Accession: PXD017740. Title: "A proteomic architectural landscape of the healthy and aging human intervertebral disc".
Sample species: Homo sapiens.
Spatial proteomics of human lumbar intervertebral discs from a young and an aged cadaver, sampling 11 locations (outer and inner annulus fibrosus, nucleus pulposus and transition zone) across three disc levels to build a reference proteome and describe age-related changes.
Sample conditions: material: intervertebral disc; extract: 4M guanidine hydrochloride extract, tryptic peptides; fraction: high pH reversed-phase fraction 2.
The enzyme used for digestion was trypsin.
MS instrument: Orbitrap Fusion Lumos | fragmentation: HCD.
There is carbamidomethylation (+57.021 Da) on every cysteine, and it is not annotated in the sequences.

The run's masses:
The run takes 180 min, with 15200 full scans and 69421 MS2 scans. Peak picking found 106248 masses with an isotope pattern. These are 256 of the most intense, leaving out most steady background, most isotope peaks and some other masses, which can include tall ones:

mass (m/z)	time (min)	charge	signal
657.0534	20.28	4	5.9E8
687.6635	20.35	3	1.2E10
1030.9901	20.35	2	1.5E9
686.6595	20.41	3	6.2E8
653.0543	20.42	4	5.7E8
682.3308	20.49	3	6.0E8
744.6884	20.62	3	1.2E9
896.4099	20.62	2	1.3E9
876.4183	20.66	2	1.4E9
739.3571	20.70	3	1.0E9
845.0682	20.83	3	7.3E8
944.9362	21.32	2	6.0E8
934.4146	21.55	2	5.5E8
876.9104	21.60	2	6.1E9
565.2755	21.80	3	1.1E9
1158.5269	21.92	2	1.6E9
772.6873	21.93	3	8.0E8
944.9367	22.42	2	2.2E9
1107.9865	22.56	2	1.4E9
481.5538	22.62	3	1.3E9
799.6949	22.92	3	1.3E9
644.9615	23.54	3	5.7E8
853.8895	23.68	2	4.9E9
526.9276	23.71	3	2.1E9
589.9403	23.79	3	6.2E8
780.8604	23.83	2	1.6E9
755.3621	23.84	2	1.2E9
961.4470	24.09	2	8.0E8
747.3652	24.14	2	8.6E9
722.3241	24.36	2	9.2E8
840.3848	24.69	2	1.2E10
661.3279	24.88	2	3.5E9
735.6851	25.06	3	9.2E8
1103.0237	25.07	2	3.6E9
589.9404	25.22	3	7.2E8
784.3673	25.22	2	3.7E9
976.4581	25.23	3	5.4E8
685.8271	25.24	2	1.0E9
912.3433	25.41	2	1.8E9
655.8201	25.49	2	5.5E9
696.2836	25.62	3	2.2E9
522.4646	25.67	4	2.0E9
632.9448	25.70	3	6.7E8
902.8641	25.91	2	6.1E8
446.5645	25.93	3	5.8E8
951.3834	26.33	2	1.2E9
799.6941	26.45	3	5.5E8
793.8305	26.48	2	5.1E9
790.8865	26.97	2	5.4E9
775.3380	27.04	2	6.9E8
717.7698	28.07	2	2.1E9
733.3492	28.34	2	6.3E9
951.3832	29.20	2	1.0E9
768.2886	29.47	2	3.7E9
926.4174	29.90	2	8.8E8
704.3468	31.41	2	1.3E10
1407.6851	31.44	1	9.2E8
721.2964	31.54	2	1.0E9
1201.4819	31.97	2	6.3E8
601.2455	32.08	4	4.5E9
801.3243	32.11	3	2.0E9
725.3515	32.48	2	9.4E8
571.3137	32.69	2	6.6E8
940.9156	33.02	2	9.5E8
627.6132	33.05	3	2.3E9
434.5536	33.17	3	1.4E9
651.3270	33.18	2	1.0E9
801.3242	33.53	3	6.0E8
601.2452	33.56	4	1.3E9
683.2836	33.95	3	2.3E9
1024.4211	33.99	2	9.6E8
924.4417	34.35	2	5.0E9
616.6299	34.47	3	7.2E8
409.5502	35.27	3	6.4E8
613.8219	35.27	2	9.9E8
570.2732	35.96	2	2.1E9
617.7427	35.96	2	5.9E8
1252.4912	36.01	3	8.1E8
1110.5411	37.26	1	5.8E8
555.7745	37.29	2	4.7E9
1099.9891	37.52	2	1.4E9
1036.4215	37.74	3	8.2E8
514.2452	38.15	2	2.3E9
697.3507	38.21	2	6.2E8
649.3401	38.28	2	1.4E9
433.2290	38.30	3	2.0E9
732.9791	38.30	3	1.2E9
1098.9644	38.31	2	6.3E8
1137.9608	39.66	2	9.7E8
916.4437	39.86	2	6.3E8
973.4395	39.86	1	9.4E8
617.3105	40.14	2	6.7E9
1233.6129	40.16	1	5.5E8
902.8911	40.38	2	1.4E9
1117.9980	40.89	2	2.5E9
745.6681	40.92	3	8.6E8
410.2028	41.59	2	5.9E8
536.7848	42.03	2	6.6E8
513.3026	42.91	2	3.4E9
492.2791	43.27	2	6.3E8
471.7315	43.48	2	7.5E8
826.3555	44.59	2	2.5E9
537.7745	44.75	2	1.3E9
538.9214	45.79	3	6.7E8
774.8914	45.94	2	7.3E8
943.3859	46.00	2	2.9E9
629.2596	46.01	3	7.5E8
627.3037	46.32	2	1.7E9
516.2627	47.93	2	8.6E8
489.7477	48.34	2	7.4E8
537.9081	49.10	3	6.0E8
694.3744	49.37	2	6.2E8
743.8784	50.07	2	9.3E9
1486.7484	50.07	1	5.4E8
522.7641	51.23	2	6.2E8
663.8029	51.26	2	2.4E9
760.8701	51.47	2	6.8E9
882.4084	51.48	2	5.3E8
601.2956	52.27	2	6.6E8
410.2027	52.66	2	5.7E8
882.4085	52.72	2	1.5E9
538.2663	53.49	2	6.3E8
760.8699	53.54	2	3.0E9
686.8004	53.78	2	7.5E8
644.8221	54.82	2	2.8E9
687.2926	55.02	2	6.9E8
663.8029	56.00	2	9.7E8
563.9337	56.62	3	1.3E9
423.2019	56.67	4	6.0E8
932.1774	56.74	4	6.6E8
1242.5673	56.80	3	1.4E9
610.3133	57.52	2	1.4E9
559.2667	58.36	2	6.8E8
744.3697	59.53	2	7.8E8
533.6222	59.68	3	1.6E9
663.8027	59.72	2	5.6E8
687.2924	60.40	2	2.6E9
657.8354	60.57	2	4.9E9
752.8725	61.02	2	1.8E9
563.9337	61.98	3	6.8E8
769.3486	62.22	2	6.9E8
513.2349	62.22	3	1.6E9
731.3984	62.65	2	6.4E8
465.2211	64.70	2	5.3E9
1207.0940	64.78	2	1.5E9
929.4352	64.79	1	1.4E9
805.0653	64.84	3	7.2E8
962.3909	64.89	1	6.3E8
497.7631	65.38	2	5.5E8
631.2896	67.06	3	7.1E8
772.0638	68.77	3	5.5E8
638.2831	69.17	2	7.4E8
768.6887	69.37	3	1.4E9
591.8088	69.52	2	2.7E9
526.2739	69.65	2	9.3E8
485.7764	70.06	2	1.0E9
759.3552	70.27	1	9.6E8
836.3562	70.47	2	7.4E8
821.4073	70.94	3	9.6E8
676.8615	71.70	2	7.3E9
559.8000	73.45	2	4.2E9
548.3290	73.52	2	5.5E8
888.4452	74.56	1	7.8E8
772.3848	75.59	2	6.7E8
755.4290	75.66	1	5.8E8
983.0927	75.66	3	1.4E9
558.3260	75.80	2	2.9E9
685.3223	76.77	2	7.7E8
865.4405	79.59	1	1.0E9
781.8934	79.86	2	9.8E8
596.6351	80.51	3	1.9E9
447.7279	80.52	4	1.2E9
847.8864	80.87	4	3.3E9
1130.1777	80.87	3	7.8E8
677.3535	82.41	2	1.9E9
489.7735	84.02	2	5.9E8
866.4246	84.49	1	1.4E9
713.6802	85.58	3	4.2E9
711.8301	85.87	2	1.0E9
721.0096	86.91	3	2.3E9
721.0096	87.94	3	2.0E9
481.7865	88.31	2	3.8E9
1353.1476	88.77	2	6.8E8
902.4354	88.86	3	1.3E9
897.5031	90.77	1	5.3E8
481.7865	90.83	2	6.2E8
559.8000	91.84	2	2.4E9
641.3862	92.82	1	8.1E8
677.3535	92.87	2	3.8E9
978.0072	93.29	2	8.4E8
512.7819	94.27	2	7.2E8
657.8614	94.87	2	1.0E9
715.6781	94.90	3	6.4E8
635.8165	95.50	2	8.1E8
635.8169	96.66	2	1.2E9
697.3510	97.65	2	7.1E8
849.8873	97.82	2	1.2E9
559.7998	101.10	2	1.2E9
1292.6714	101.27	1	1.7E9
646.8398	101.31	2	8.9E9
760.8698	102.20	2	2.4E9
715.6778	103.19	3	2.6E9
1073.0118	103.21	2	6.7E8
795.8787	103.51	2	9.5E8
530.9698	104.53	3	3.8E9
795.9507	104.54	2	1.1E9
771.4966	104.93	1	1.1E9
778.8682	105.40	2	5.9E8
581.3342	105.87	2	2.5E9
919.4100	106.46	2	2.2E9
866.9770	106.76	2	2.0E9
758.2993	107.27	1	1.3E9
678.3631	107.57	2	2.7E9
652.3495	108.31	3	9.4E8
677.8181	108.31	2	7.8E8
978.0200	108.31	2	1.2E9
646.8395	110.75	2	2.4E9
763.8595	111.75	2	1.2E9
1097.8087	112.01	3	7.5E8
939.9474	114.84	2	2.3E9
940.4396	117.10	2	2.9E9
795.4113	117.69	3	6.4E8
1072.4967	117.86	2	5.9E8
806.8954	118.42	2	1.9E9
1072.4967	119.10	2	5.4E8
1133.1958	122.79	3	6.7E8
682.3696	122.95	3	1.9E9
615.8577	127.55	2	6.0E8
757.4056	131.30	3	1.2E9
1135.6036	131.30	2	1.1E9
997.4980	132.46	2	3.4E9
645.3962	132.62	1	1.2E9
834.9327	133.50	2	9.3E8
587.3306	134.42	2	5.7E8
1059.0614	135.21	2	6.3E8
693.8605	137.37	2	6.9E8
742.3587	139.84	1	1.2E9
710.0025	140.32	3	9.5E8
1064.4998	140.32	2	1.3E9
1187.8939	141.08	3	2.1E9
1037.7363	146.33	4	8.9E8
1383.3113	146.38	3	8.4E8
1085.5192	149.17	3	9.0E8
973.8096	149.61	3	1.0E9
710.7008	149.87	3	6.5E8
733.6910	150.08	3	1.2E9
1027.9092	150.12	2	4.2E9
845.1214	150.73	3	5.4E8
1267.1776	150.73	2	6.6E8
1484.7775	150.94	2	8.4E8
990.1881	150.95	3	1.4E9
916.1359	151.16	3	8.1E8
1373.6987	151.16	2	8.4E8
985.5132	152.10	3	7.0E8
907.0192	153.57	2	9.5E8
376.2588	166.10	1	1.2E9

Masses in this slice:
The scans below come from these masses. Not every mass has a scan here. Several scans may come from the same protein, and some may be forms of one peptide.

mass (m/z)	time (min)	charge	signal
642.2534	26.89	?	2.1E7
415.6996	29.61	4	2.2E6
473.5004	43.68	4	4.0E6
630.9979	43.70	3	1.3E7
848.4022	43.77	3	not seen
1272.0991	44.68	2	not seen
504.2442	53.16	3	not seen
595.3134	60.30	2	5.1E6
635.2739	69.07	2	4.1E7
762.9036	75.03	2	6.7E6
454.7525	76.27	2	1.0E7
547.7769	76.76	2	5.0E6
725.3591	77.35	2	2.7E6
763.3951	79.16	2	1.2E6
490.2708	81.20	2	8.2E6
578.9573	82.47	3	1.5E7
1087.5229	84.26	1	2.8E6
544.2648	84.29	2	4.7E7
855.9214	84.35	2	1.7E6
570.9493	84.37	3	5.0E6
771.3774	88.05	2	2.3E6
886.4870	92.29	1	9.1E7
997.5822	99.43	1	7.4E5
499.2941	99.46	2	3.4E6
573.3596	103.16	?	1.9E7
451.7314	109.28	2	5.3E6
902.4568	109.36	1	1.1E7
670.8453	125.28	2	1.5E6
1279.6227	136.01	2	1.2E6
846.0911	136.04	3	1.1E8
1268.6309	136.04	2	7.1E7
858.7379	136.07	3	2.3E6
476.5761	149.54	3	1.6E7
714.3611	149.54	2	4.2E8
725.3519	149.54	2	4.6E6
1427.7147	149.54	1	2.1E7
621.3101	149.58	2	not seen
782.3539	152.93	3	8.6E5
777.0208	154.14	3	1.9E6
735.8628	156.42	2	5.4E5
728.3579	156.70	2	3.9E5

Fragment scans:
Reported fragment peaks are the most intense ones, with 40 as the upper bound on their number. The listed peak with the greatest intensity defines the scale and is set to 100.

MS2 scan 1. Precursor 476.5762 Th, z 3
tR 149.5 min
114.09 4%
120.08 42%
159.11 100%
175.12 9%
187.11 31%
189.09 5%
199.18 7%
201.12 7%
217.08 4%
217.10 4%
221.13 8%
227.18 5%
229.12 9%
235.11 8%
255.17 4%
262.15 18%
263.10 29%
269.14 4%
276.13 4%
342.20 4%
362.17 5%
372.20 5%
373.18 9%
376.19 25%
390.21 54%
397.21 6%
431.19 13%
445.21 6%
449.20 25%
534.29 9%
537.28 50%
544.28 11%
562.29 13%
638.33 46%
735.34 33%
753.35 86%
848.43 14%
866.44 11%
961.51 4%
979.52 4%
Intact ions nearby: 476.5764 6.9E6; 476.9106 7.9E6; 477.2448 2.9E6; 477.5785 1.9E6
Plausible peptides:
1) SVFDLIDTFQSR (prob. 0.99)
Labelled peaks: 120.08 Imm-F, 159.11 a2, 175.12 y1, 187.11 b2, 189.09 int DT-CO, 199.18 int LI-CO, 201.12 int DL-CO, 217.08 int DT, 227.18 int LI, 229.12 int DL, 235.11 int FD-CO, 262.15 y2, 263.10 int FD, 269.14 y4++, 276.13 int FQ, 342.20 int DLI, 362.17 int VFD, 372.20 y3-H2O, 373.18 y3-NH3, 376.19 int FDL, 390.21 y3, 431.19 b4-H2O, 449.20 b4, 534.29 a5, 537.28 y4, 544.28 b5-H2O, 562.29 b5, 638.33 y5, 735.34 y6-H2O, 753.35 y6, 848.43 y7-H2O, 866.44 y7, 961.51 y8-H2O, 979.52 y8

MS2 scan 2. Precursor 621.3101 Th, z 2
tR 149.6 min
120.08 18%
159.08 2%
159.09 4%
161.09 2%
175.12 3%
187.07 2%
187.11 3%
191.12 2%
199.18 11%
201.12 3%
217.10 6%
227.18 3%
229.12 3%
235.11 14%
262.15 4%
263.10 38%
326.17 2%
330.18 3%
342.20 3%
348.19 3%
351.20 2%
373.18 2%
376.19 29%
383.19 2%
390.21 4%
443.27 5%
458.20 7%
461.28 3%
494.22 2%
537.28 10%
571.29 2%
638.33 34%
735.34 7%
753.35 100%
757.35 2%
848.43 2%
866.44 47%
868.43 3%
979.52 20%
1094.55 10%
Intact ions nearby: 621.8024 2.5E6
Relative to scan 1, this peptide measures about 186.10 Da lighter. Recurring here: that scan's y1, y2, y3, y4, y5, y6, y7 and y8. Moved by the same mass: that scan's b4 to 263.10 (b2 here), b5 to 376.19 (b3 here).
Plausible peptides:
1) FDLIDTFQSR (prob. 0.99)
Labelled peaks: 120.08 Imm-F, 175.12 y1, 199.18 int LI-CO, 201.12 int DL-CO, 227.18 int LI, 229.12 int DL, 235.11 a2, 262.15 y2, 263.10 b2, 342.20 int DLI, 348.19 a3, 373.18 y3-NH3, 376.19 b3, 390.21 y3, 537.28 y4, 638.33 y5, 735.34 y6-H2O, 753.35 y6, 848.43 y7-H2O, 866.44 y7, 979.52 y8, 1094.55 y9

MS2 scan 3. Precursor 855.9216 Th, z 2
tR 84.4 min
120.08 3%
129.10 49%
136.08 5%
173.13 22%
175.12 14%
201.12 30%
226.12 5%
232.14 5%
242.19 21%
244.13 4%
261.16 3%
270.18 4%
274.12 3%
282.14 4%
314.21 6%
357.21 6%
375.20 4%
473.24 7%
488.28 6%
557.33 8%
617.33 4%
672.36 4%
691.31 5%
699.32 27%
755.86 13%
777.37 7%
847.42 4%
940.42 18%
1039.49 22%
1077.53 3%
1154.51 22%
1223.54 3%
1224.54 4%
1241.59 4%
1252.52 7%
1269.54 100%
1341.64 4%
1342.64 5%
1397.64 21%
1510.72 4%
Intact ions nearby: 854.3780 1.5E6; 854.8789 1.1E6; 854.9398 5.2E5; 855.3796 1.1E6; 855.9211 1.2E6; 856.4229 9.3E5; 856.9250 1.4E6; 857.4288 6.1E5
Plausible peptides:
1) SLLKDDVYCELAER (prob. 0.99)
Labelled peaks: 136.08 Imm-Y, 173.13 a2, 175.12 y1, 201.12 b2, 242.19 int LK, 244.13 int KD, 314.21 b3, 357.21 int LKD, 375.20 y3, 488.28 y4, 557.33 b5, 617.33 y5, 672.36 b6, 699.32 y11++, 755.86 y12++, 940.42 y7, 1039.49 y8, 1154.51 y9, 1252.52 y10-NH3, 1269.54 y10, 1397.64 y11, 1510.72 y12

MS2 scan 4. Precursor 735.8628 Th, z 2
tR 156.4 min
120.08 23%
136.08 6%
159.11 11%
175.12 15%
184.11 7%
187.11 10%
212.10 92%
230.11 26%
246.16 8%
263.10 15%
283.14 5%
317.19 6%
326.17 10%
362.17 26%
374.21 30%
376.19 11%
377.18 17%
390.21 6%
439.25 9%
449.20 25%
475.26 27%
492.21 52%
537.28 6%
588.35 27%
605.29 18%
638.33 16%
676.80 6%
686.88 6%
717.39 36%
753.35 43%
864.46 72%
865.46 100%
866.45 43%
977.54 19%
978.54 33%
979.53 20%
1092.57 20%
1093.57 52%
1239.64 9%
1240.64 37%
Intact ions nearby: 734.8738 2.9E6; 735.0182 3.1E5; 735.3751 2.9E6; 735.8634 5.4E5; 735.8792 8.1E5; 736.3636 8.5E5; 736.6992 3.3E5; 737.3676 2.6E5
Relative to scan 1, this peptide measures about 43.00 Da heavier. The peaks in common include scan 1's y1, y3, y4, y5, y6 and y8. Shifted by that mass: that scan's b2 to 230.11, b4 to 492.21, b5 to 605.29.
Plausible peptides:
1) [Carbamyl]-SVFDLIDTFQSR (prob. 0.90)
Labelled peaks: 120.08 Imm-F, 175.12 y1, 212.10 b2-H2O, 230.11 b2, 362.17 int VFD, 376.19 int FDL, 377.18 b3, 390.21 y3, 492.21 b4, 537.28 y4, 605.29 b5, 638.33 y5, 753.35 y6, 979.53 y8

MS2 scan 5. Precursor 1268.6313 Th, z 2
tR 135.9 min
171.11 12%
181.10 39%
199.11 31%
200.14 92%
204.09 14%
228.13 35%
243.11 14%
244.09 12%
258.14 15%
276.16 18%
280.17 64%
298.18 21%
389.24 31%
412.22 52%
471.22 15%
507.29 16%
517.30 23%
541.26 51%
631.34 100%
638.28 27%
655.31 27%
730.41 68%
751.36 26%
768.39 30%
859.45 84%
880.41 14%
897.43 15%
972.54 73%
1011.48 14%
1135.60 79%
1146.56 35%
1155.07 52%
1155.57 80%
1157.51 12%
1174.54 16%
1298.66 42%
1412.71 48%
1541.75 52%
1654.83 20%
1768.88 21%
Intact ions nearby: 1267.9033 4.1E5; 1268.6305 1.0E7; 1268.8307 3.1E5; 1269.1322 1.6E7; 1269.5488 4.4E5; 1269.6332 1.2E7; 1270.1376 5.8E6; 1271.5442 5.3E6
Plausible peptides:
1) NIPTVNENLENYYLEVNQLEK (prob. 0.99)
Labelled peaks: 171.11 int PT-CO, 181.10 int PT-H2O, 199.11 int PT, 200.14 a2, 228.13 b2, 243.11 int NQ, 244.09 int NE, 258.14 y2-H2O, 276.16 y2, 280.17 int PTV-H2O, 298.18 int PTV, 389.24 y3, 412.22 int PTVN, 471.22 int NENL, 507.29 b5-H2O, 517.30 y4, 541.26 int PTVNE, 631.34 y5, 655.31 int PTVNEN, 730.41 y6, 751.36 b7-NH3, 768.39 b7, 859.45 y7, 972.54 y8, 1135.60 y9, 1146.56 y19-NH3++, 1155.07 y19++, 1155.57 y19++ isotope, 1298.66 y10, 1412.71 y11, 1541.75 y12, 1654.83 y13, 1768.88 y14

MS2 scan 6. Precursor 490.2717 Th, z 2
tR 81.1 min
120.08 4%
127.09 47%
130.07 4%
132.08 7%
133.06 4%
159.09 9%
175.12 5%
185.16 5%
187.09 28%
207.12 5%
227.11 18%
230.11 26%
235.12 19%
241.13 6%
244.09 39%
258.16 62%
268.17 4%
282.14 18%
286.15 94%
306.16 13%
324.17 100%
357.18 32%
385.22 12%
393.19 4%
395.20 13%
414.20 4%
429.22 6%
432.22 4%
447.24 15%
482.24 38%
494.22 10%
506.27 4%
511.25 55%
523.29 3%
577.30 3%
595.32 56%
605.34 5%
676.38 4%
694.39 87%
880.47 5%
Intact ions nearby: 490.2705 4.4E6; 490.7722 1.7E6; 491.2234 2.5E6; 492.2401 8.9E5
Plausible peptides:
1) VWVISAPHA (prob. 0.99)
Labelled peaks: 159.09 Imm-W, 207.12 int PH-CO, 227.11 y2, 235.12 int PH, 258.16 a2, 286.15 b2, 306.16 y3-H2O, 324.17 y3, 385.22 b3, 393.19 int SAPH, 395.20 y4, 482.24 y5, 577.30 y6-H2O, 595.32 y6, 676.38 y7-H2O, 694.39 y7, 880.47 y8

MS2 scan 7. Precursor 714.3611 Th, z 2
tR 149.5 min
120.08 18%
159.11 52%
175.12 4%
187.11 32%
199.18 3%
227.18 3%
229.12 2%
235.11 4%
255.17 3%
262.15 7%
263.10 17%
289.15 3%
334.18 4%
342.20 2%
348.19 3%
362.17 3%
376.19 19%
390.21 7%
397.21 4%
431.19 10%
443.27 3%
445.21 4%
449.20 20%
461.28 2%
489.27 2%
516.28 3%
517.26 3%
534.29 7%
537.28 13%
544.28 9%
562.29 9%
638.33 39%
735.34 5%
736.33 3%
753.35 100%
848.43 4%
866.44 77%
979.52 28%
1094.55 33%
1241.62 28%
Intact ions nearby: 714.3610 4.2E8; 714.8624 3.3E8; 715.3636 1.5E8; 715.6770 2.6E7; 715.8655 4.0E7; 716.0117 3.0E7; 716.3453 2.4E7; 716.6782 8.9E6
The same neutral mass as scan 1, in a different charge state and at about the same time. Shared peaks include that scan's y1, y2, y3, y4, y5, y6, y7 and y8.
Plausible peptides:
1) SVFDLIDTFQSR (prob. 0.99)
Labelled peaks: 120.08 Imm-F, 159.11 a2, 175.12 y1, 187.11 b2, 199.18 int LI-CO, 227.18 int LI, 229.12 int DL, 235.11 int FD-CO, 262.15 y2, 263.10 int FD, 334.18 b3, 342.20 int DLI, 362.17 int VFD, 376.19 int FDL, 390.21 y3, 431.19 b4-H2O, 449.20 b4, 489.27 int FDLI, 534.29 a5, 537.28 y4, 544.28 b5-H2O, 562.29 b5, 638.33 y5, 735.34 y6-H2O, 736.33 y6-NH3, 753.35 y6, 848.43 y7-H2O, 866.44 y7, 979.52 y8, 1094.55 y9, 1241.62 y10

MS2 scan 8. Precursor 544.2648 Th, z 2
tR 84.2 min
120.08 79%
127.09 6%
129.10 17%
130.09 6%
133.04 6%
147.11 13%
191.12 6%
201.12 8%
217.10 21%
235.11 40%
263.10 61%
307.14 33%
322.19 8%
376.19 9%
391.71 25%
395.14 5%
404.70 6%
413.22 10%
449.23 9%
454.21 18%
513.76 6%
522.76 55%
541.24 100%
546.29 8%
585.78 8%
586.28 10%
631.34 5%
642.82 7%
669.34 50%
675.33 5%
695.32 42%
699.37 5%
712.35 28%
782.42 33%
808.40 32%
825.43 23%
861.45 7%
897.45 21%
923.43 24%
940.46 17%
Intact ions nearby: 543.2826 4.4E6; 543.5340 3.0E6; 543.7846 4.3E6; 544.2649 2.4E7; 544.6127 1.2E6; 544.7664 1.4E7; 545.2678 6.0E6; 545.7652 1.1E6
Plausible peptides:
1) FDIK[Carbamyl]SFCK (prob. 0.90)
Labelled peaks: 120.08 Imm-F, 129.10 y1-H2O, 130.09 y1-NH3, 133.04 Imm-C(cam), 147.11 y1, 235.11 a2, 263.10 b2, 307.14 y2, 376.19 b3, 395.14 int SFC, 404.70 y6-NH3++, 413.22 y6++, 454.21 y3, 541.24 y4, 695.32 y5-NH3, 712.35 y5, 808.40 y6-NH3, 825.43 y6, 923.43 y7-NH3, 940.46 y7

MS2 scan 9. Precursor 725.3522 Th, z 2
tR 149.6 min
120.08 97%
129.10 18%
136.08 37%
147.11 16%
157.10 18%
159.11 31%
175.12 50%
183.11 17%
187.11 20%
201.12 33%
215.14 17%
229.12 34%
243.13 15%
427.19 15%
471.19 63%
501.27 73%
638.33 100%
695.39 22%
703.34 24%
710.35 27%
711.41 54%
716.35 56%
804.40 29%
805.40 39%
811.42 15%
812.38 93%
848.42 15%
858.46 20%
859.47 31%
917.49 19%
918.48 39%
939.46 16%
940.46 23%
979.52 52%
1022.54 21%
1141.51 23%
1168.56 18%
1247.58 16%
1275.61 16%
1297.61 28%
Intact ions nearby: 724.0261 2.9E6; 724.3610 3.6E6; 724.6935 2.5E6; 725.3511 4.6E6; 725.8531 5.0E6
Plausible peptides: not identified

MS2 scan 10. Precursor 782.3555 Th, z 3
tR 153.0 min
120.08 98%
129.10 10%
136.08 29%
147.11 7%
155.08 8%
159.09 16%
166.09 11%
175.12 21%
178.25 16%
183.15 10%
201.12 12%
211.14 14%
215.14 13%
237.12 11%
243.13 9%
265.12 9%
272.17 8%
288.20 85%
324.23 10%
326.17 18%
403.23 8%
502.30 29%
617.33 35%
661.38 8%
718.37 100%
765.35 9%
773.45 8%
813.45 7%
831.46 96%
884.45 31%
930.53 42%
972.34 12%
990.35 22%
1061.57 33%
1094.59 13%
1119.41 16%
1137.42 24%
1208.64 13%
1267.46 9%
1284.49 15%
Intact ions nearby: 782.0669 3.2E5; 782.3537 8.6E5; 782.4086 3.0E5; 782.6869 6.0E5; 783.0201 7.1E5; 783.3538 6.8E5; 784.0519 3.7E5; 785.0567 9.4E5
Plausible peptides:
1) EYGM[Oxidation]TYNDFFMVLTDVDLR (prob. 0.99)
Labelled peaks: 120.08 Imm-F, 136.08 Imm-Y, 175.12 y1, 215.14 int LT, 265.12 a2, 288.20 y2, 403.23 y3, 502.30 y4, 617.33 y5, 718.37 y6, 813.45 y7-H2O, 831.46 y7, 930.53 y8, 972.34 b8-H2O, 990.35 b8, 1061.57 y9, 1119.41 b9-H2O, 1137.42 b9, 1208.64 y10, 1267.46 b10-NH3, 1284.49 b10

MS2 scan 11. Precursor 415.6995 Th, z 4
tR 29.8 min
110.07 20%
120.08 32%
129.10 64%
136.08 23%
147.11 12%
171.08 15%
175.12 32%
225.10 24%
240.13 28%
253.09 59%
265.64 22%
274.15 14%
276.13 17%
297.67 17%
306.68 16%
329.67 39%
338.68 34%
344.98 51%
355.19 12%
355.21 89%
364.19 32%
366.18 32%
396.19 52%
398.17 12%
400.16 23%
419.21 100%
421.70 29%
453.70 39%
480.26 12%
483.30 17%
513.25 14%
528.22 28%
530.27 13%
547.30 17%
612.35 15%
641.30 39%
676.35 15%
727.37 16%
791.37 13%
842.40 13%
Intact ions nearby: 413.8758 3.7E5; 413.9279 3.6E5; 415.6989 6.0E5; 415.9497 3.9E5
Plausible peptides:
1) IDHFQLDN[Deamidated]EKPM[Oxidation]R (prob. 0.75)
2) IDHFQLDN[Deamidated]EKP[Oxidation]MR (prob. 0.25)
Labelled peaks under the best match: 110.07 Imm-H, 120.08 Imm-F, 175.12 y1, 225.10 int DH-CO, 253.09 int DH, 265.64 y4-NH3++, 274.15 y4++, 276.13 int FQ, 306.68 y5-CH4SO++, 329.67 y5-H2O++, 338.68 y5++, 355.21 y3-CH4SO, 364.19 y6-CH4SO++, 366.18 b3, 396.19 y6++, 400.16 int DHF, 419.21 y3, 421.70 y7-CH4SO++, 453.70 y7++, 483.30 y4-CH4SO, 513.25 b4, 528.22 int DHFQ, 530.27 y4-NH3, 547.30 y4, 612.35 y5-CH4SO, 641.30 b5, 676.35 y5, 727.37 y6-CH4SO, 791.37 y6, 842.40 y7-CH4SO

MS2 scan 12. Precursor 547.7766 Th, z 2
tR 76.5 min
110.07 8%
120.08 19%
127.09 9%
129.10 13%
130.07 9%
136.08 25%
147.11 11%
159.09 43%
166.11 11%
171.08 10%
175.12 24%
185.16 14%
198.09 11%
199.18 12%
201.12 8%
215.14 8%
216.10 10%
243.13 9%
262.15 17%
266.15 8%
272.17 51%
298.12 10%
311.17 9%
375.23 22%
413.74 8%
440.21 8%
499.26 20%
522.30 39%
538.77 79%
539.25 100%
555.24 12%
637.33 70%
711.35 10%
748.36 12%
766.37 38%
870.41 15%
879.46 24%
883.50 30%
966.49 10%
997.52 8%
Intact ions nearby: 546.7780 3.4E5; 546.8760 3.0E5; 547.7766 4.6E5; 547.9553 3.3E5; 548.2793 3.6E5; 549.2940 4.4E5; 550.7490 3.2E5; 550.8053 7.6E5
Plausible peptides:
1) QSLEN[Deamidated]FLSR (prob. 0.99)
Labelled peaks: 120.08 Imm-F, 175.12 y1, 198.09 b2-H2O, 201.12 int SL, 215.14 int LE-CO, 216.10 b2, 243.13 int LE, 262.15 y2, 311.17 b3-H2O, 375.23 y3, 440.21 b4-H2O, 522.30 y4, 538.77 precursor-H2O++, 555.24 b5-H2O, 637.33 y5, 748.36 y6-H2O, 766.37 y6, 879.46 y7, 966.49 y8

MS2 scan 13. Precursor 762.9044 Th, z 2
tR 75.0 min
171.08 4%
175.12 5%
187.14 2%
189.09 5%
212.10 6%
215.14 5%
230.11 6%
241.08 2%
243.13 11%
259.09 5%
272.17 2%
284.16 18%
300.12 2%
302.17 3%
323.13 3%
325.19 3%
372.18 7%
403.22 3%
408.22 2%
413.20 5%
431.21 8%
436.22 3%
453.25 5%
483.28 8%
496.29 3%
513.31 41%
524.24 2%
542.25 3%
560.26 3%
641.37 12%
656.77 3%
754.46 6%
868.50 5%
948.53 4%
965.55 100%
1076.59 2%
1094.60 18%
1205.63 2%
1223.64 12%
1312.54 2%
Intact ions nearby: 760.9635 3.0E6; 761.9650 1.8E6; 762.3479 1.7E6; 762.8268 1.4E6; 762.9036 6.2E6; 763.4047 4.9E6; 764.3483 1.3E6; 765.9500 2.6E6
Plausible peptides:
1) STLEEPNLQPLQR (prob. 0.99)
Labelled peaks: 171.08 b2-H2O, 175.12 y1, 187.14 int TL-CO, 189.09 b2, 212.10 int PN, 215.14 int TL, 241.08 int EE-H2O, 243.13 int LE, 259.09 int EE, 284.16 b3-H2O, 302.17 b3, 325.19 int PNL, 372.18 int LEE, 403.22 a4, 413.20 b4-H2O, 431.21 b4, 453.25 int PNLQ, 483.28 y8++, 496.29 y4-NH3, 513.31 y4, 542.25 b5-H2O, 560.26 b5, 641.37 y5, 754.46 y6, 868.50 y7, 948.53 y8-NH3, 965.55 y8, 1076.59 y9-H2O, 1094.60 y9, 1223.64 y10

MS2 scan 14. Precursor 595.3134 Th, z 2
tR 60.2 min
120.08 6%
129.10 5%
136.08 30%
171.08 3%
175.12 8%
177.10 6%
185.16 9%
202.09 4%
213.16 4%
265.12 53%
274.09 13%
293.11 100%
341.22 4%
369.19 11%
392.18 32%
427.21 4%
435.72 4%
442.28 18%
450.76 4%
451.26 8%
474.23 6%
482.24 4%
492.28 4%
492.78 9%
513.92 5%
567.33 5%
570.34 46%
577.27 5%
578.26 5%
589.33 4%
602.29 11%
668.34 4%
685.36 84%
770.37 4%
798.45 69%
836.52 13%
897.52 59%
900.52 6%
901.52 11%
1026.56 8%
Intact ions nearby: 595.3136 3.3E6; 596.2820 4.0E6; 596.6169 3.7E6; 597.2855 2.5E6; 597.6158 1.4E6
Plausible peptides:
1) YEVIDQGPIR (prob. 0.99)
Labelled peaks: 136.08 Imm-Y, 175.12 y1, 185.16 int VI-CO, 213.16 int VI, 265.12 a2, 293.11 b2, 392.18 b3, 442.28 y4, 570.34 y5, 668.34 y6-NH3, 685.36 y6, 798.45 y7, 897.52 y8, 1026.56 y9

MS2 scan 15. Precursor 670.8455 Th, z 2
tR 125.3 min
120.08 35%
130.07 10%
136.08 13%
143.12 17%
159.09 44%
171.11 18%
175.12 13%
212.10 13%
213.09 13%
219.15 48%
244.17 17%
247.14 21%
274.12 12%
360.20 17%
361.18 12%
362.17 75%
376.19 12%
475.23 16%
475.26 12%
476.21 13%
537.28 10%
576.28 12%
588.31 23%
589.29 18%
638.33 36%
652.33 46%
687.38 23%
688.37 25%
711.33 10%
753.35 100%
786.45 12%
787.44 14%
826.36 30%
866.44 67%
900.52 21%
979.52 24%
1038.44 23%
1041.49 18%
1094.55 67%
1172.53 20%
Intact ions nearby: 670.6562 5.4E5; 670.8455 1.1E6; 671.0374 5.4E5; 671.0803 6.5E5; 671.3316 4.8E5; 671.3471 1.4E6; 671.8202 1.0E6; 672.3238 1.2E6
Compared with scan 1, the neutral mass is about 87.03 Da lighter. The peaks in common include that scan's y1, y4, y5, y6, y7 and y8. Shifted by that mass: scan 1's b4 to 362.17 (b3 here), b5 to 475.26 (b4 here).
Plausible peptides:
1) VFDLIDTFQSR (prob. 0.99)
Labelled peaks: 120.08 Imm-F, 175.12 y1, 219.15 a2, 247.14 b2, 362.17 b3, 376.19 int FDL, 475.26 b4, 537.28 y4, 638.33 y5, 753.35 y6, 866.44 y7, 979.52 y8, 1094.55 y9

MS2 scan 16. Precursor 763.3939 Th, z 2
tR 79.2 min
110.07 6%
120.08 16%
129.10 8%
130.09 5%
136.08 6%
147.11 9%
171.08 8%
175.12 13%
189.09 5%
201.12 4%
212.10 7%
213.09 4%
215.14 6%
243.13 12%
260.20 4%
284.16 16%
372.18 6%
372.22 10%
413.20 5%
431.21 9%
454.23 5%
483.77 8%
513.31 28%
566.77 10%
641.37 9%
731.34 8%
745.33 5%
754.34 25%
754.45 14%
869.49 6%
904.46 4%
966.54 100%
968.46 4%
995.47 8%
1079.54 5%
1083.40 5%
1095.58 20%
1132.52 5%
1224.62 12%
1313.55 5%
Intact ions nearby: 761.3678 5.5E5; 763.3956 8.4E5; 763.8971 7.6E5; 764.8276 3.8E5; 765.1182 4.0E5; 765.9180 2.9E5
Relative to scan 13, the neutral mass is about 0.98 Da heavier. Shared peaks include scan 13's b2, b4, y1, y4, y5 and y6. Moved by the same mass, divided by the ion's charge: that scan's y7 to 869.49, y8 to 966.54, y8++ to 483.77, y9 to 1095.58, y10 to 1224.62.
Plausible peptides:
1) STLEEPN[Deamidated]LQPLQR (prob. 0.99)
Labelled peaks: 171.08 b2-H2O, 175.12 y1, 189.09 b2, 213.09 int PN[Deamidated], 215.14 int TL, 243.13 int LE, 284.16 b3-H2O, 372.18 int LEE, 413.20 b4-H2O, 431.21 b4, 454.23 int PN[Deamidated]LQ, 483.77 y8++, 513.31 y4, 641.37 y5, 754.45 y6, 869.49 y7, 966.54 y8, 995.47 b9-H2O, 1095.58 y9, 1224.62 y10

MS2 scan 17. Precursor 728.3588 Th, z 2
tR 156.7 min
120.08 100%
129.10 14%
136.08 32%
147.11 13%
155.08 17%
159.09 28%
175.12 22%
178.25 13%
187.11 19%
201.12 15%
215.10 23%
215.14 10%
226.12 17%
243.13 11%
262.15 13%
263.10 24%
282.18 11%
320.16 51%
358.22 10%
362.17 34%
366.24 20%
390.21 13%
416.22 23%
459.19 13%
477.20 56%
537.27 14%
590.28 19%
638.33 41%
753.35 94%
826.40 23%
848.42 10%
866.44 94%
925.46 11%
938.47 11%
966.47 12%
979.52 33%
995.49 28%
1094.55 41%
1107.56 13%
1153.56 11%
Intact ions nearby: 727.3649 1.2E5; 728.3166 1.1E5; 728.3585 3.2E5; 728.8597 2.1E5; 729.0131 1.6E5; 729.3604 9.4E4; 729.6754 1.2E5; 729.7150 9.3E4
Relative to scan 7, the neutral mass is about 28.00 Da heavier. Recurring here: scan 7's y2, y3, y4, y5, y6, y7, y8 and y9. Shifted by that mass: that scan's b2 to 215.10, b3 to 362.17, b4 to 477.20, b5 to 590.28.
Plausible peptides:
1) [Formyl]-SVFDLIDTFQSR (prob. 0.85)
Labelled peaks: 120.08 Imm-F, 175.12 y1, 187.11 a2, 215.10 b2, 262.15 y2, 263.10 int FD, 362.17 b3, 390.21 y3, 459.19 b4-H2O, 477.20 b4, 537.27 y4, 590.28 b5, 638.33 y5, 753.35 y6, 848.42 y7-H2O, 866.44 y7, 979.52 y8, 1094.55 y9

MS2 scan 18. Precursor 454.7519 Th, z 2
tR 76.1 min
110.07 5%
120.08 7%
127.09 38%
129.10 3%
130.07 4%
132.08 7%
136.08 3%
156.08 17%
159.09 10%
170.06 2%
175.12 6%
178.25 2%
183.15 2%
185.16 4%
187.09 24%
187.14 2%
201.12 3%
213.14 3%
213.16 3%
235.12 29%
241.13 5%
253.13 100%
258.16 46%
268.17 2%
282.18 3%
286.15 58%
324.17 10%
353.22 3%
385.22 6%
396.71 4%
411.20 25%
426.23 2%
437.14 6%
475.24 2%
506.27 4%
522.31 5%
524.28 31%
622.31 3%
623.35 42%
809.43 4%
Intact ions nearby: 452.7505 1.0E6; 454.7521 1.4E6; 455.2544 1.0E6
Against scan 6, the neutral mass is about 71.04 Da lighter. Shared peaks include that scan's b2 and b3. Shifted by that mass: that scan's y2 to 156.08 (y1 here), y3 to 253.13 (y2 here), y4 to 324.17 (y3 here), y5 to 411.20 (y4 here), y6 to 524.28 (y5 here).
Plausible peptides:
1) VWVISAPH (prob. 0.99)
Labelled peaks: 110.07 Imm-H, 156.08 y1, 159.09 Imm-W, 185.16 int VI-CO, 201.12 int IS, 213.16 int VI, 235.12 y2-H2O, 253.13 y2, 258.16 a2, 286.15 b2, 324.17 y3, 385.22 b3, 411.20 y4, 506.27 y5-H2O, 524.28 y5, 623.35 y6, 809.43 y7

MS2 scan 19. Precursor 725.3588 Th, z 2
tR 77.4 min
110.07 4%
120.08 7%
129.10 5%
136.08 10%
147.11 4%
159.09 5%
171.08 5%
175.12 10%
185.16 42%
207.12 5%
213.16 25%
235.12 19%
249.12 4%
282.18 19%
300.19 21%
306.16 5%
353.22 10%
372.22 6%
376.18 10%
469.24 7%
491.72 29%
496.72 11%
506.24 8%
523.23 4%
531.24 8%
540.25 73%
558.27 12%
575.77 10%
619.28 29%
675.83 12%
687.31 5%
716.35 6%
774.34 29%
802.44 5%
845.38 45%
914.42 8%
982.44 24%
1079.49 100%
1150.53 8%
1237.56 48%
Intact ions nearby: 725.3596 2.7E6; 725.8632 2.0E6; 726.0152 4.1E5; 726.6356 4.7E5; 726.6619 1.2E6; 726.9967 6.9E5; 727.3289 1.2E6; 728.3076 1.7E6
Plausible peptides:
1) VISAPHASEGYYR (prob. 0.99)
Labelled peaks: 110.07 Imm-H, 136.08 Imm-Y, 175.12 y1, 185.16 a2, 207.12 int PH-CO, 213.16 b2, 235.12 int PH, 282.18 b3-H2O, 300.19 b3, 306.16 int APH, 353.22 b4-H2O, 491.72 y8++, 531.24 y9-H2O++, 540.25 y9++, 558.27 y4, 575.77 y10++, 619.28 y11++, 675.83 y12++, 687.31 y5, 716.35 precursor-H2O++, 774.34 y6, 845.38 y7, 982.44 y8, 1079.49 y9, 1150.53 y10, 1237.56 y11

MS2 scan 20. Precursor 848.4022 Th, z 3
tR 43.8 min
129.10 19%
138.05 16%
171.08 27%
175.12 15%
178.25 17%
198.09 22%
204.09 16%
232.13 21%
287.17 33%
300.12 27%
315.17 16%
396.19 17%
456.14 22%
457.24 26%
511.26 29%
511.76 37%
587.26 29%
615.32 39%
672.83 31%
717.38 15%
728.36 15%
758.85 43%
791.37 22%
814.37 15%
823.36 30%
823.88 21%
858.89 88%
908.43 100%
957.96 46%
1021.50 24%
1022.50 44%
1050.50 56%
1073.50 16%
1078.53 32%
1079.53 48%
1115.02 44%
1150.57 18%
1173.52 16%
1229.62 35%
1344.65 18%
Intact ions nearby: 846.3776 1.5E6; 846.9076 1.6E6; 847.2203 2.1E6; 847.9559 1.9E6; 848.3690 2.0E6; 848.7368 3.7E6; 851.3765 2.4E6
Plausible peptides:
1) ASGVEGQVVAEGN[Deamidated]DGGGGAGRPSLGSEK (prob. 0.90)
Labelled peaks: 129.10 y1-H2O, 198.09 b3-H2O, 287.17 a4, 315.17 b4, 457.24 y9-NH3++, 615.32 y14++, 672.83 y15++, 717.38 y7, 728.36 b8, 758.85 y17++, 814.37 y18-H2O++, 858.89 y19++, 908.43 y20++, 957.96 y21++, 1050.50 y23++, 1115.02 y24++, 1229.62 y14, 1344.65 y15

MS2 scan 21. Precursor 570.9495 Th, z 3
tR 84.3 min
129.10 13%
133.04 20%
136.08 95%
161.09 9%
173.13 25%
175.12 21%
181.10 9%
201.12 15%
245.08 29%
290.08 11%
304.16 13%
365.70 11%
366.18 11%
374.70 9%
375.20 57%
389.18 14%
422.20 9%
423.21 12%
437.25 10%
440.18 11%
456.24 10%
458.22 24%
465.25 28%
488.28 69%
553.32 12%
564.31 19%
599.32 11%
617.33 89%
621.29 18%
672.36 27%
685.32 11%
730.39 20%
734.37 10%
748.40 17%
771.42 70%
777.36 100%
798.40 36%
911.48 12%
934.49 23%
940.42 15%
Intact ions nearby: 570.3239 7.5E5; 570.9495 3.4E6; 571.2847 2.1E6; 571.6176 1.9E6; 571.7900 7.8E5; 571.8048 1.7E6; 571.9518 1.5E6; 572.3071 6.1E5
Same neutral mass as scan 3, in a different charge state and at about the same time. Recurring here: that scan's b2, b6, y1, y3, y4, y5 and y7.
Plausible peptides:
1) SLLKDDVYCELAER (prob. 0.99)
Labelled peaks: 133.04 Imm-C(cam), 136.08 Imm-Y, 173.13 a2, 175.12 y1, 201.12 b2, 290.08 int CE, 304.16 y2, 375.20 y3, 389.18 y6++, 458.22 int KDDV, 488.28 y4, 599.32 y5-H2O, 617.33 y5, 672.36 b6, 771.42 b7, 777.36 y6, 934.49 b8, 940.42 y7

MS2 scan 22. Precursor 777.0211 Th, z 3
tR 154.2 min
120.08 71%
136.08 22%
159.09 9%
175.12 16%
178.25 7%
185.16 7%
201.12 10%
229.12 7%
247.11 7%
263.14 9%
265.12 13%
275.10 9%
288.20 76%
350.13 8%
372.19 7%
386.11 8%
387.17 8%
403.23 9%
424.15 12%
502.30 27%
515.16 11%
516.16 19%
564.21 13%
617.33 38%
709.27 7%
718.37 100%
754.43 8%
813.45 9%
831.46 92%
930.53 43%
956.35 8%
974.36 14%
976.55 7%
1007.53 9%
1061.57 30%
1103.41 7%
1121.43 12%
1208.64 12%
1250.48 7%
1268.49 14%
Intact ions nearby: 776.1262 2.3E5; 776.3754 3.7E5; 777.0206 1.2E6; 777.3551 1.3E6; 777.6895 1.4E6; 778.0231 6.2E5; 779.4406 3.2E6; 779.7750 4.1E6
Relative to scan 10, the neutral mass is about 16.00 Da lighter. The peaks in common include scan 10's y3, y4, y5, y6, y7, y8, y9 and y10. Shifted by that mass: scan 10's b8 to 974.36, b9 to 1121.43, b10 to 1268.49.
Plausible peptides:
1) EYGMTYNDFFMVLTDVDLR (prob. 0.99)
Labelled peaks: 120.08 Imm-F, 136.08 Imm-Y, 175.12 y1, 201.12 int DL-CO, 229.12 int DL, 265.12 a2, 275.10 b2-H2O, 288.20 y2, 350.13 b3, 403.23 y3, 502.30 y4, 564.21 b5-H2O, 617.33 y5, 718.37 y6, 813.45 y7-H2O, 831.46 y7, 930.53 y8, 956.35 b8-H2O, 974.36 b8, 1061.57 y9, 1103.41 b9-H2O, 1121.43 b9, 1208.64 y10, 1250.48 b10-H2O, 1268.49 b10

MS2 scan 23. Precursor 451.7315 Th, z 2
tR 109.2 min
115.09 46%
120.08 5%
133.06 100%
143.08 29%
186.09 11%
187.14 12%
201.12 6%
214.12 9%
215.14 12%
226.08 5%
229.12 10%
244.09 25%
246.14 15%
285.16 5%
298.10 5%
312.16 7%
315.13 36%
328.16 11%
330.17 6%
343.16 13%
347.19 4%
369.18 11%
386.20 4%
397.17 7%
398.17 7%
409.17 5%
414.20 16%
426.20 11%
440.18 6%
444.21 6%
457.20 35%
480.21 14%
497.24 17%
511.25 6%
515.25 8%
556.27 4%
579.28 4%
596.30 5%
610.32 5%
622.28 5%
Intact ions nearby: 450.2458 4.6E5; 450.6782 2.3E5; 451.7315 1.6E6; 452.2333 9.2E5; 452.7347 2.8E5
Plausible peptides:
1) [Carbamyl]-VANEVTLN (prob. 0.85)
Labelled peaks: 115.09 a1, 133.06 y1, 143.08 b1, 186.09 int AN, 187.14 int TL-CO, 201.12 int VT, 214.12 b2, 215.14 int TL, 226.08 int NE-H2O, 229.12 y2-NH3, 244.09 int NE, 246.14 y2, 315.13 int ANE, 328.16 b3, 330.17 y3-NH3, 343.16 int NEV, 347.19 y3, 414.20 int ANEV, 440.18 b4-NH3, 444.21 int NEVT, 457.20 b4, 556.27 b5

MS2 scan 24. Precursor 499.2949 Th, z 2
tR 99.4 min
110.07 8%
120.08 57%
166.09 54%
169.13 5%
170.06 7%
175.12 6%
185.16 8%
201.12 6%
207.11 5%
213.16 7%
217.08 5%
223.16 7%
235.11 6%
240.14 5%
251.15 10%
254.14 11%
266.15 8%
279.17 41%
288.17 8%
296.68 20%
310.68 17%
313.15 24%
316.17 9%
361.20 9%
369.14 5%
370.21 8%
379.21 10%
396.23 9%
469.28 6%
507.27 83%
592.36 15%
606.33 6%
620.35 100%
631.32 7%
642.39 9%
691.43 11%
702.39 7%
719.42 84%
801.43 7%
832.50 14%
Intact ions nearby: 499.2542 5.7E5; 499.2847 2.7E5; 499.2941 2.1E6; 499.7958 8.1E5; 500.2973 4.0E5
Plausible peptides:
1) HIQQIVLF (prob. 0.99)
Labelled peaks: 110.07 Imm-H, 120.08 Imm-F, 166.09 y1, 185.16 int IV-CO, 213.16 int IV, 223.16 a2, 251.15 b2, 254.14 b4++, 279.17 y2, 310.68 b5++, 361.20 b3-H2O, 370.21 int IQQ, 379.21 b3, 469.28 int QQIV, 507.27 b4, 592.36 a5, 620.35 b5, 691.43 a6, 702.39 b6-NH3, 719.42 b6, 832.50 b7

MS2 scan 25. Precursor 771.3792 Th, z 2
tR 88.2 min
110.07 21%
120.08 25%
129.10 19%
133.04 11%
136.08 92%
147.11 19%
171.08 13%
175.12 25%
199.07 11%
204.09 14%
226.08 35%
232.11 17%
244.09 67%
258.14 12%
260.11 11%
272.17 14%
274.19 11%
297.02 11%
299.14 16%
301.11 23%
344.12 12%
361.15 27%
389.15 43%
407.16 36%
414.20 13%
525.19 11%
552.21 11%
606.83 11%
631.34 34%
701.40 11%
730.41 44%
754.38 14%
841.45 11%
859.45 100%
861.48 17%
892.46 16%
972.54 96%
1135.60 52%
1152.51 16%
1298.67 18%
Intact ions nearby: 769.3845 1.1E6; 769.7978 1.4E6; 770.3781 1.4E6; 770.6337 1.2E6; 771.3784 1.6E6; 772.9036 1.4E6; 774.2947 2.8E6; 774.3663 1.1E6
Relative to scan 5, this peptide measures about 994.50 Da lighter. The peaks in common include that scan's y5, y6, y7, y8, y9 and y10.
Plausible peptides:
1) ENYYLEVNQLEK (prob. 0.99)
Labelled peaks: 129.10 y1-H2O, 136.08 Imm-Y, 147.11 y1, 226.08 b2-H2O, 244.09 b2, 258.14 y2-H2O, 389.15 b3-H2O, 407.16 b3, 552.21 b4-H2O, 631.34 y5, 730.41 y6, 841.45 y7-H2O, 859.45 y7, 972.54 y8, 1135.60 y9, 1298.67 y10

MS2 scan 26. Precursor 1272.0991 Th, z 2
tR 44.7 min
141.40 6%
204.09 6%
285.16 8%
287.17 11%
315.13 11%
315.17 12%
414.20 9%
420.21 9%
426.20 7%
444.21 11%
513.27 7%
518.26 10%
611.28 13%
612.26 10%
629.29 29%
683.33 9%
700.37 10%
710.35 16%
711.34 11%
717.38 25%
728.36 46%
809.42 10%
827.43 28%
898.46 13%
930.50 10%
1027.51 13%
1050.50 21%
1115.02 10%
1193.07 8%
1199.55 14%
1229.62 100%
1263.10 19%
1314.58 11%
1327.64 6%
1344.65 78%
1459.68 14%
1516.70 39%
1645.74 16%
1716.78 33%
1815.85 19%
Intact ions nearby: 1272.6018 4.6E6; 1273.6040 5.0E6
The same neutral mass as scan 20, in a different charge state. Recurring here: that scan's b4, b8, y7, y14, y15, y23++ and y24++.
Plausible peptides:
1) ASGVEGQVVAEGN[Deamidated]DGGGGAGRPSLGSEK (prob. 0.99)
Labelled peaks: 285.16 int GQV, 287.17 a4, 315.13 int EGQ, 315.17 b4, 414.20 int VEGQ, 420.21 y4, 426.20 b5-H2O, 444.21 b5, 611.28 b7-H2O, 612.26 b7-NH3, 629.29 b7, 700.37 a8, 710.35 b8-H2O, 711.34 b8-NH3, 717.38 y7, 728.36 b8, 809.42 b9-H2O, 827.43 b9, 898.46 b10, 930.50 y9, 1027.51 b11, 1050.50 y23++, 1115.02 y24++, 1193.07 y26++, 1199.55 b13, 1229.62 y14, 1263.10 precursor-H2O++, 1314.58 b14, 1344.65 y15, 1459.68 y16, 1516.70 y17, 1645.74 y18, 1716.78 y19, 1815.85 y20

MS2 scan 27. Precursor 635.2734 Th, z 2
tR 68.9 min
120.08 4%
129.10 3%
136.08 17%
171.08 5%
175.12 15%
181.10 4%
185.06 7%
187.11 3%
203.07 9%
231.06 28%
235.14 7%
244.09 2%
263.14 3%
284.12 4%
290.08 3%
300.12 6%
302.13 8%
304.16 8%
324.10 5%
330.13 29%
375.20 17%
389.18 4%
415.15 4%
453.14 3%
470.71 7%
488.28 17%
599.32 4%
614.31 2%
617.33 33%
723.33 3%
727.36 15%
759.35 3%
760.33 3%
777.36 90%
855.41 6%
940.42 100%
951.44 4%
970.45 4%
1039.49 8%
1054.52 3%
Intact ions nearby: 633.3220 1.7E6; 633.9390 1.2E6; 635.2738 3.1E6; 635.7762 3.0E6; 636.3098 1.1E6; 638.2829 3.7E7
Against scan 21, this peptide measures about 441.29 Da lighter. Recurring here: scan 21's y1, y2, y3, y4, y5, y6, y6++ and y7. Moved by the same mass: that scan's b6 to 231.06 (b2 here), b7 to 330.13 (b3 here).
Plausible peptides:
1) DDVYCELAER (prob. 0.99)
Labelled peaks: 136.08 Imm-Y, 175.12 y1, 203.07 a2, 231.06 b2, 235.14 int VY-CO, 263.14 int VY, 290.08 int CE, 302.13 a3, 304.16 y2, 324.10 int YC, 330.13 b3, 375.20 y3, 389.18 y6++, 453.14 int YCE, 470.71 y7++, 488.28 y4, 599.32 y5-H2O, 617.33 y5, 759.35 y6-H2O, 760.33 y6-NH3, 777.36 y6, 940.42 y7, 1039.49 y8

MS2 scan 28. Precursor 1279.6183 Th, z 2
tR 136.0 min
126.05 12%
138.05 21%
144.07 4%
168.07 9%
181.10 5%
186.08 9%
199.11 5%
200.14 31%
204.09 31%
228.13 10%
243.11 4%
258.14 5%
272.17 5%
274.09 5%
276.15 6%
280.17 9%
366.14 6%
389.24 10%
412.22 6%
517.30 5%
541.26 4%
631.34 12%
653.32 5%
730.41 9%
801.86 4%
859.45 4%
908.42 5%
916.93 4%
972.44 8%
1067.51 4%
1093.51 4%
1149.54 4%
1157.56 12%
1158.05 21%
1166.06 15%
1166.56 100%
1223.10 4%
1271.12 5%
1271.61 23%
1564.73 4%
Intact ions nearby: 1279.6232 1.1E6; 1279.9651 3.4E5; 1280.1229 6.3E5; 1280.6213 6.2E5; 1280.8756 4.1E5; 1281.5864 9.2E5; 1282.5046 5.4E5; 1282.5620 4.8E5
Plausible peptides:
1) NIPTVNENLENYYLEVNQLEK and a sodium ion in place of a proton (+21.982 Da), position not fixed by the fragments (prob. 0.40)
Labelled peaks: 200.14 a2, 228.13 b2, 258.14 y2-H2O, 276.15 y2, 389.24 y3, 412.22 int PTVN, 517.30 y4, 541.26 int PTVNE, 631.34 y5, 730.41 y6, 859.45 y7, 1166.06 y19++

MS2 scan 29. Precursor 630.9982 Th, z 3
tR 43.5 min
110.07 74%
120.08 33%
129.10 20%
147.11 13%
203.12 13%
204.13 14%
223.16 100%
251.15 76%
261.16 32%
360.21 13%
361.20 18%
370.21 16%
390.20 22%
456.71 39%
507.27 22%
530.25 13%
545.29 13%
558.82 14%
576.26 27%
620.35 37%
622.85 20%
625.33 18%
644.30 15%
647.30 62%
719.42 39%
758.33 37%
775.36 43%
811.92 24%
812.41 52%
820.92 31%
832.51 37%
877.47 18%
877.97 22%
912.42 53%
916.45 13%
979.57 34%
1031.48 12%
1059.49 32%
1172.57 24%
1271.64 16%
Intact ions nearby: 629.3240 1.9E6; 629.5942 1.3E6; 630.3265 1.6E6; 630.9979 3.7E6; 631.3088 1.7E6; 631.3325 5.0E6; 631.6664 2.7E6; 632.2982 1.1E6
Compared with scan 24, the neutral mass is about 893.40 Da heavier. Shared peaks include that scan's b2, b4, b5, b6 and b7. Moved by the same mass: scan 24's y1 to 1059.49 (y10 here), y2 to 1172.57 (y11 here).
Plausible peptides:
1) HIQQIVLFHQAGEEGGK (prob. 0.99)
Labelled peaks: 110.07 Imm-H, 120.08 Imm-F, 129.10 y1-H2O, 147.11 y1, 204.13 y2, 223.16 a2, 251.15 b2, 261.16 y3, 360.21 b6++, 361.20 b3-H2O, 370.21 int IQQ, 390.20 y4, 456.71 y9++, 507.27 b4, 530.25 y10++, 558.82 b9++, 576.26 y6, 620.35 b5, 622.85 b10++, 625.33 precursor-NH3+++, 647.30 y7, 719.42 b6, 758.33 y8-NH3, 775.36 y8, 811.92 y15-H2O++, 812.41 y15-NH3++, 820.92 y15++, 832.51 b7, 877.47 y16++, 877.97 y16++ isotope, 912.42 y9, 979.57 b8, 1059.49 y10, 1172.57 y11, 1271.64 y12

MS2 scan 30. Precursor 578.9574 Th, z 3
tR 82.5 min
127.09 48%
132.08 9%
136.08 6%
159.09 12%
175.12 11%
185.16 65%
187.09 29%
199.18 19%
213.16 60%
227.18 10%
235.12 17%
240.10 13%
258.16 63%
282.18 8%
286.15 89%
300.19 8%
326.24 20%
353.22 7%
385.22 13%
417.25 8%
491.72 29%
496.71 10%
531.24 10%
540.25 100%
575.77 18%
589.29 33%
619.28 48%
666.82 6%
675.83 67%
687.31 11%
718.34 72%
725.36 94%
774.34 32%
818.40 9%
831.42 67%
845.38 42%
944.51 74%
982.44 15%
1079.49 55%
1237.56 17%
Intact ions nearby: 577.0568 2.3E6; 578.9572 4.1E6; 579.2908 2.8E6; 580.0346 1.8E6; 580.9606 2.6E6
Relative to scan 19, the neutral mass is about 285.15 Da heavier. The peaks in common include scan 19's y8, y8++, y9, y9++, y10++, y11, y11++ and y12++.
Plausible peptides:
1) VWVISAPHASEGYYR (prob. 0.99)
Labelled peaks: 136.08 Imm-Y, 159.09 Imm-W, 175.12 y1, 185.16 int VI-CO, 213.16 int VI, 235.12 int PH, 258.16 a2, 282.18 int VIS-H2O, 286.15 b2, 300.19 int VIS, 385.22 b3, 491.72 y8++, 531.24 y9-H2O++, 540.25 y9++, 575.77 y10++, 619.28 y11++, 666.82 y12-H2O++, 675.83 y12++, 687.31 y5, 725.36 y13++, 774.34 y6, 818.40 y14++, 845.38 y7, 982.44 y8, 1079.49 y9, 1237.56 y11

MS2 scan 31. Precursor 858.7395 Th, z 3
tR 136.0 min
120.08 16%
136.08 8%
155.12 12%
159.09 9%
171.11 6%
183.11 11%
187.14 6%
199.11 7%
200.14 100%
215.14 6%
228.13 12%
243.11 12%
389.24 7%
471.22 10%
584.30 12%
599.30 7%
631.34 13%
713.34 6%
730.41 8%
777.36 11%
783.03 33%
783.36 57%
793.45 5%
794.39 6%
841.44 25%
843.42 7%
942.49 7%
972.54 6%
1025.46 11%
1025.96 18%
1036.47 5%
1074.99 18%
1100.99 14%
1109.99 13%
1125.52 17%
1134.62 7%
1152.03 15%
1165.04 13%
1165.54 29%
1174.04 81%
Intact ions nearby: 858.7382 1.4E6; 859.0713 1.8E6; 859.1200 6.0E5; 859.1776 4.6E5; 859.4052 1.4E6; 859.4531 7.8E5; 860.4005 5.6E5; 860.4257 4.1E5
Plausible peptides:
1) NIPTVNENLENYYLEVNQLEK with a calcium ion in place of two protons (+37.947 Da) (unlocalised) (prob. 0.40)
Labelled peaks: 136.08 Imm-Y, 171.11 int PT-CO, 199.11 int PT, 200.14 a2, 228.13 b2, 243.11 int NQ, 389.24 y3, 471.22 int NENL, 631.34 y5, 730.41 y6, 783.03 y19+++, 783.36 y19+++ isotope, 841.44 y7-H2O, 972.54 y8, 1025.46 y16++, 1025.96 y16++ isotope, 1074.99 y17++, 1125.52 y18++, 1165.04 y19-H2O++, 1165.54 y19-NH3++, 1174.04 y19++

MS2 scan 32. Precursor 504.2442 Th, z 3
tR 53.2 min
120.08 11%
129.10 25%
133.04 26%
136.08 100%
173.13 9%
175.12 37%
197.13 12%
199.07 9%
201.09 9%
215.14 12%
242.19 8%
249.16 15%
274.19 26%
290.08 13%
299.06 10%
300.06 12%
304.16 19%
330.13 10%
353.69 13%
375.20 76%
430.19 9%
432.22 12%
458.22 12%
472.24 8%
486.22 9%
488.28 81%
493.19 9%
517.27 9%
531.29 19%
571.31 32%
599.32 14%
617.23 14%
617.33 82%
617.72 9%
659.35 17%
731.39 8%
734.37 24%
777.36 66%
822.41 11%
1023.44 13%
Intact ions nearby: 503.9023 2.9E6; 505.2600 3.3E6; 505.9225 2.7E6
Against scan 21, this peptide measures about 200.12 Da lighter. Shared peaks include scan 21's y1, y2, y3, y4, y5 and y6. Shifted by that mass: that scan's b6 to 472.24 (b4 here), b7 to 571.31 (b5 here), b8 to 734.37 (b6 here).
Plausible peptides:
1) LKDDVYCELAER (prob. 0.99)
Labelled peaks: 133.04 Imm-C(cam), 136.08 Imm-Y, 175.12 y1, 201.09 int AE, 242.19 b2, 290.08 int CE, 304.16 y2, 330.13 int DDV, 375.20 y3, 458.22 int KDDV, 472.24 b4, 488.28 y4, 493.19 int DDVY, 571.31 b5, 599.32 y5-H2O, 617.33 y5, 734.37 b6, 777.36 y6, 1023.44 b8

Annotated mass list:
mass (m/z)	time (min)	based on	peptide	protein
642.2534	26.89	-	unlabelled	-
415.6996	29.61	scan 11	IDHFQLDN[Deamidated]EKPM[Oxidation]R (site uncertain)	CCDC80
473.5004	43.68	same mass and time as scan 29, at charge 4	HIQQIVLFHQAGEEGGK	CCDC80
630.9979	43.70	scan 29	HIQQIVLFHQAGEEGGK	CCDC80
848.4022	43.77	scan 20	ASGVEGQVVAEGN[Deamidated]DGGGGAGRPSLGSEK	CCDC80
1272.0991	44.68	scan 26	ASGVEGQVVAEGN[Deamidated]DGGGGAGRPSLGSEK	CCDC80
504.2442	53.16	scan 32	LKDDVYCELAER	CCDC80
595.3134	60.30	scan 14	YEVIDQGPIR	CCDC80
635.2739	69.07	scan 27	DDVYCELAER	CCDC80
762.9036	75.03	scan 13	STLEEPNLQPLQR	CCDC80
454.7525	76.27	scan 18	VWVISAPH	CCDC80
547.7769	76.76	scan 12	QSLEN[Deamidated]FLSR	CCDC80
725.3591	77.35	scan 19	VISAPHASEGYYR	CCDC80
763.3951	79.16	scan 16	STLEEPN[Deamidated]LQPLQR	CCDC80
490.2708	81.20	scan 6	VWVISAPHA	CCDC80
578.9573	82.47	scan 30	VWVISAPHASEGYYR	CCDC80
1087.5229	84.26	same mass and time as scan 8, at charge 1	FDIK[Carbamyl]SFCK	LUM
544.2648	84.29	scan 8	FDIK[Carbamyl]SFCK	LUM
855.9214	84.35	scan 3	SLLKDDVYCELAER	CCDC80
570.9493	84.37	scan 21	SLLKDDVYCELAER	CCDC80
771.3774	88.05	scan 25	ENYYLEVNQLEK	LUM
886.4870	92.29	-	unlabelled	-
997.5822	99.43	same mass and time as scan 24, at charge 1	HIQQIVLF	CCDC80
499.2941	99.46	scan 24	HIQQIVLF	CCDC80
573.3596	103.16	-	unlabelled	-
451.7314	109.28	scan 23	[Carbamyl]-VANEVTLN	LUM
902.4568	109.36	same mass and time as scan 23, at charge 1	[Carbamyl]-VANEVTLN	LUM
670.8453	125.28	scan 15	VFDLIDTFQSR	CCDC80
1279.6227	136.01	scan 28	NIPTVNENLENYYLEVNQLEK plus a sodium ion in place of a proton (+21.982 Da), site not determined (only a guess)	LUM, if the peptide is right
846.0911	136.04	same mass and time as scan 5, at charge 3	NIPTVNENLENYYLEVNQLEK	LUM
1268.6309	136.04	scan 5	NIPTVNENLENYYLEVNQLEK	LUM
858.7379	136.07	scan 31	NIPTVNENLENYYLEVNQLEK with a calcium ion in place of two protons (+37.947 Da) (unlocalised) (only a guess)	LUM, if the peptide is right
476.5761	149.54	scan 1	SVFDLIDTFQSR	CCDC80
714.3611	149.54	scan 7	SVFDLIDTFQSR	CCDC80
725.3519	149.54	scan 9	unlabelled	-
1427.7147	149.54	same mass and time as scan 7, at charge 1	SVFDLIDTFQSR	CCDC80
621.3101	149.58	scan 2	FDLIDTFQSR	CCDC80
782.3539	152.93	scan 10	EYGM[Oxidation]TYNDFFMVLTDVDLR	CCDC80
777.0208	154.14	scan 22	EYGMTYNDFFMVLTDVDLR	CCDC80
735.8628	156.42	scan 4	[Carbamyl]-SVFDLIDTFQSR	CCDC80
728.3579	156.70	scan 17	[Formyl]-SVFDLIDTFQSR	CCDC80

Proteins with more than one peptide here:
- Scans 1, 2, 3, 4, 6, 7, 10, 11, 12, 13, 14, 15, 16, 17, 18, 19, 20, 21, 22, 24, 26, 27, 29, 30 and 32: 18 peptides of Coiled-coil domain-containing protein 80 (CCDC80, Q76M96). These scans cover residues 64-76, 151-165, 169-199, 258-267, 283-310, 673-685, 704-722, 735-746 and 766-774 of its 950 residues.
- Scans 5, 8, 23 and 25: 4 peptides of Lumican (LUM, P51884). These scans cover residues 268-296 and 331-338 of its 338 residues. Scans 28 and 31 may belong here too.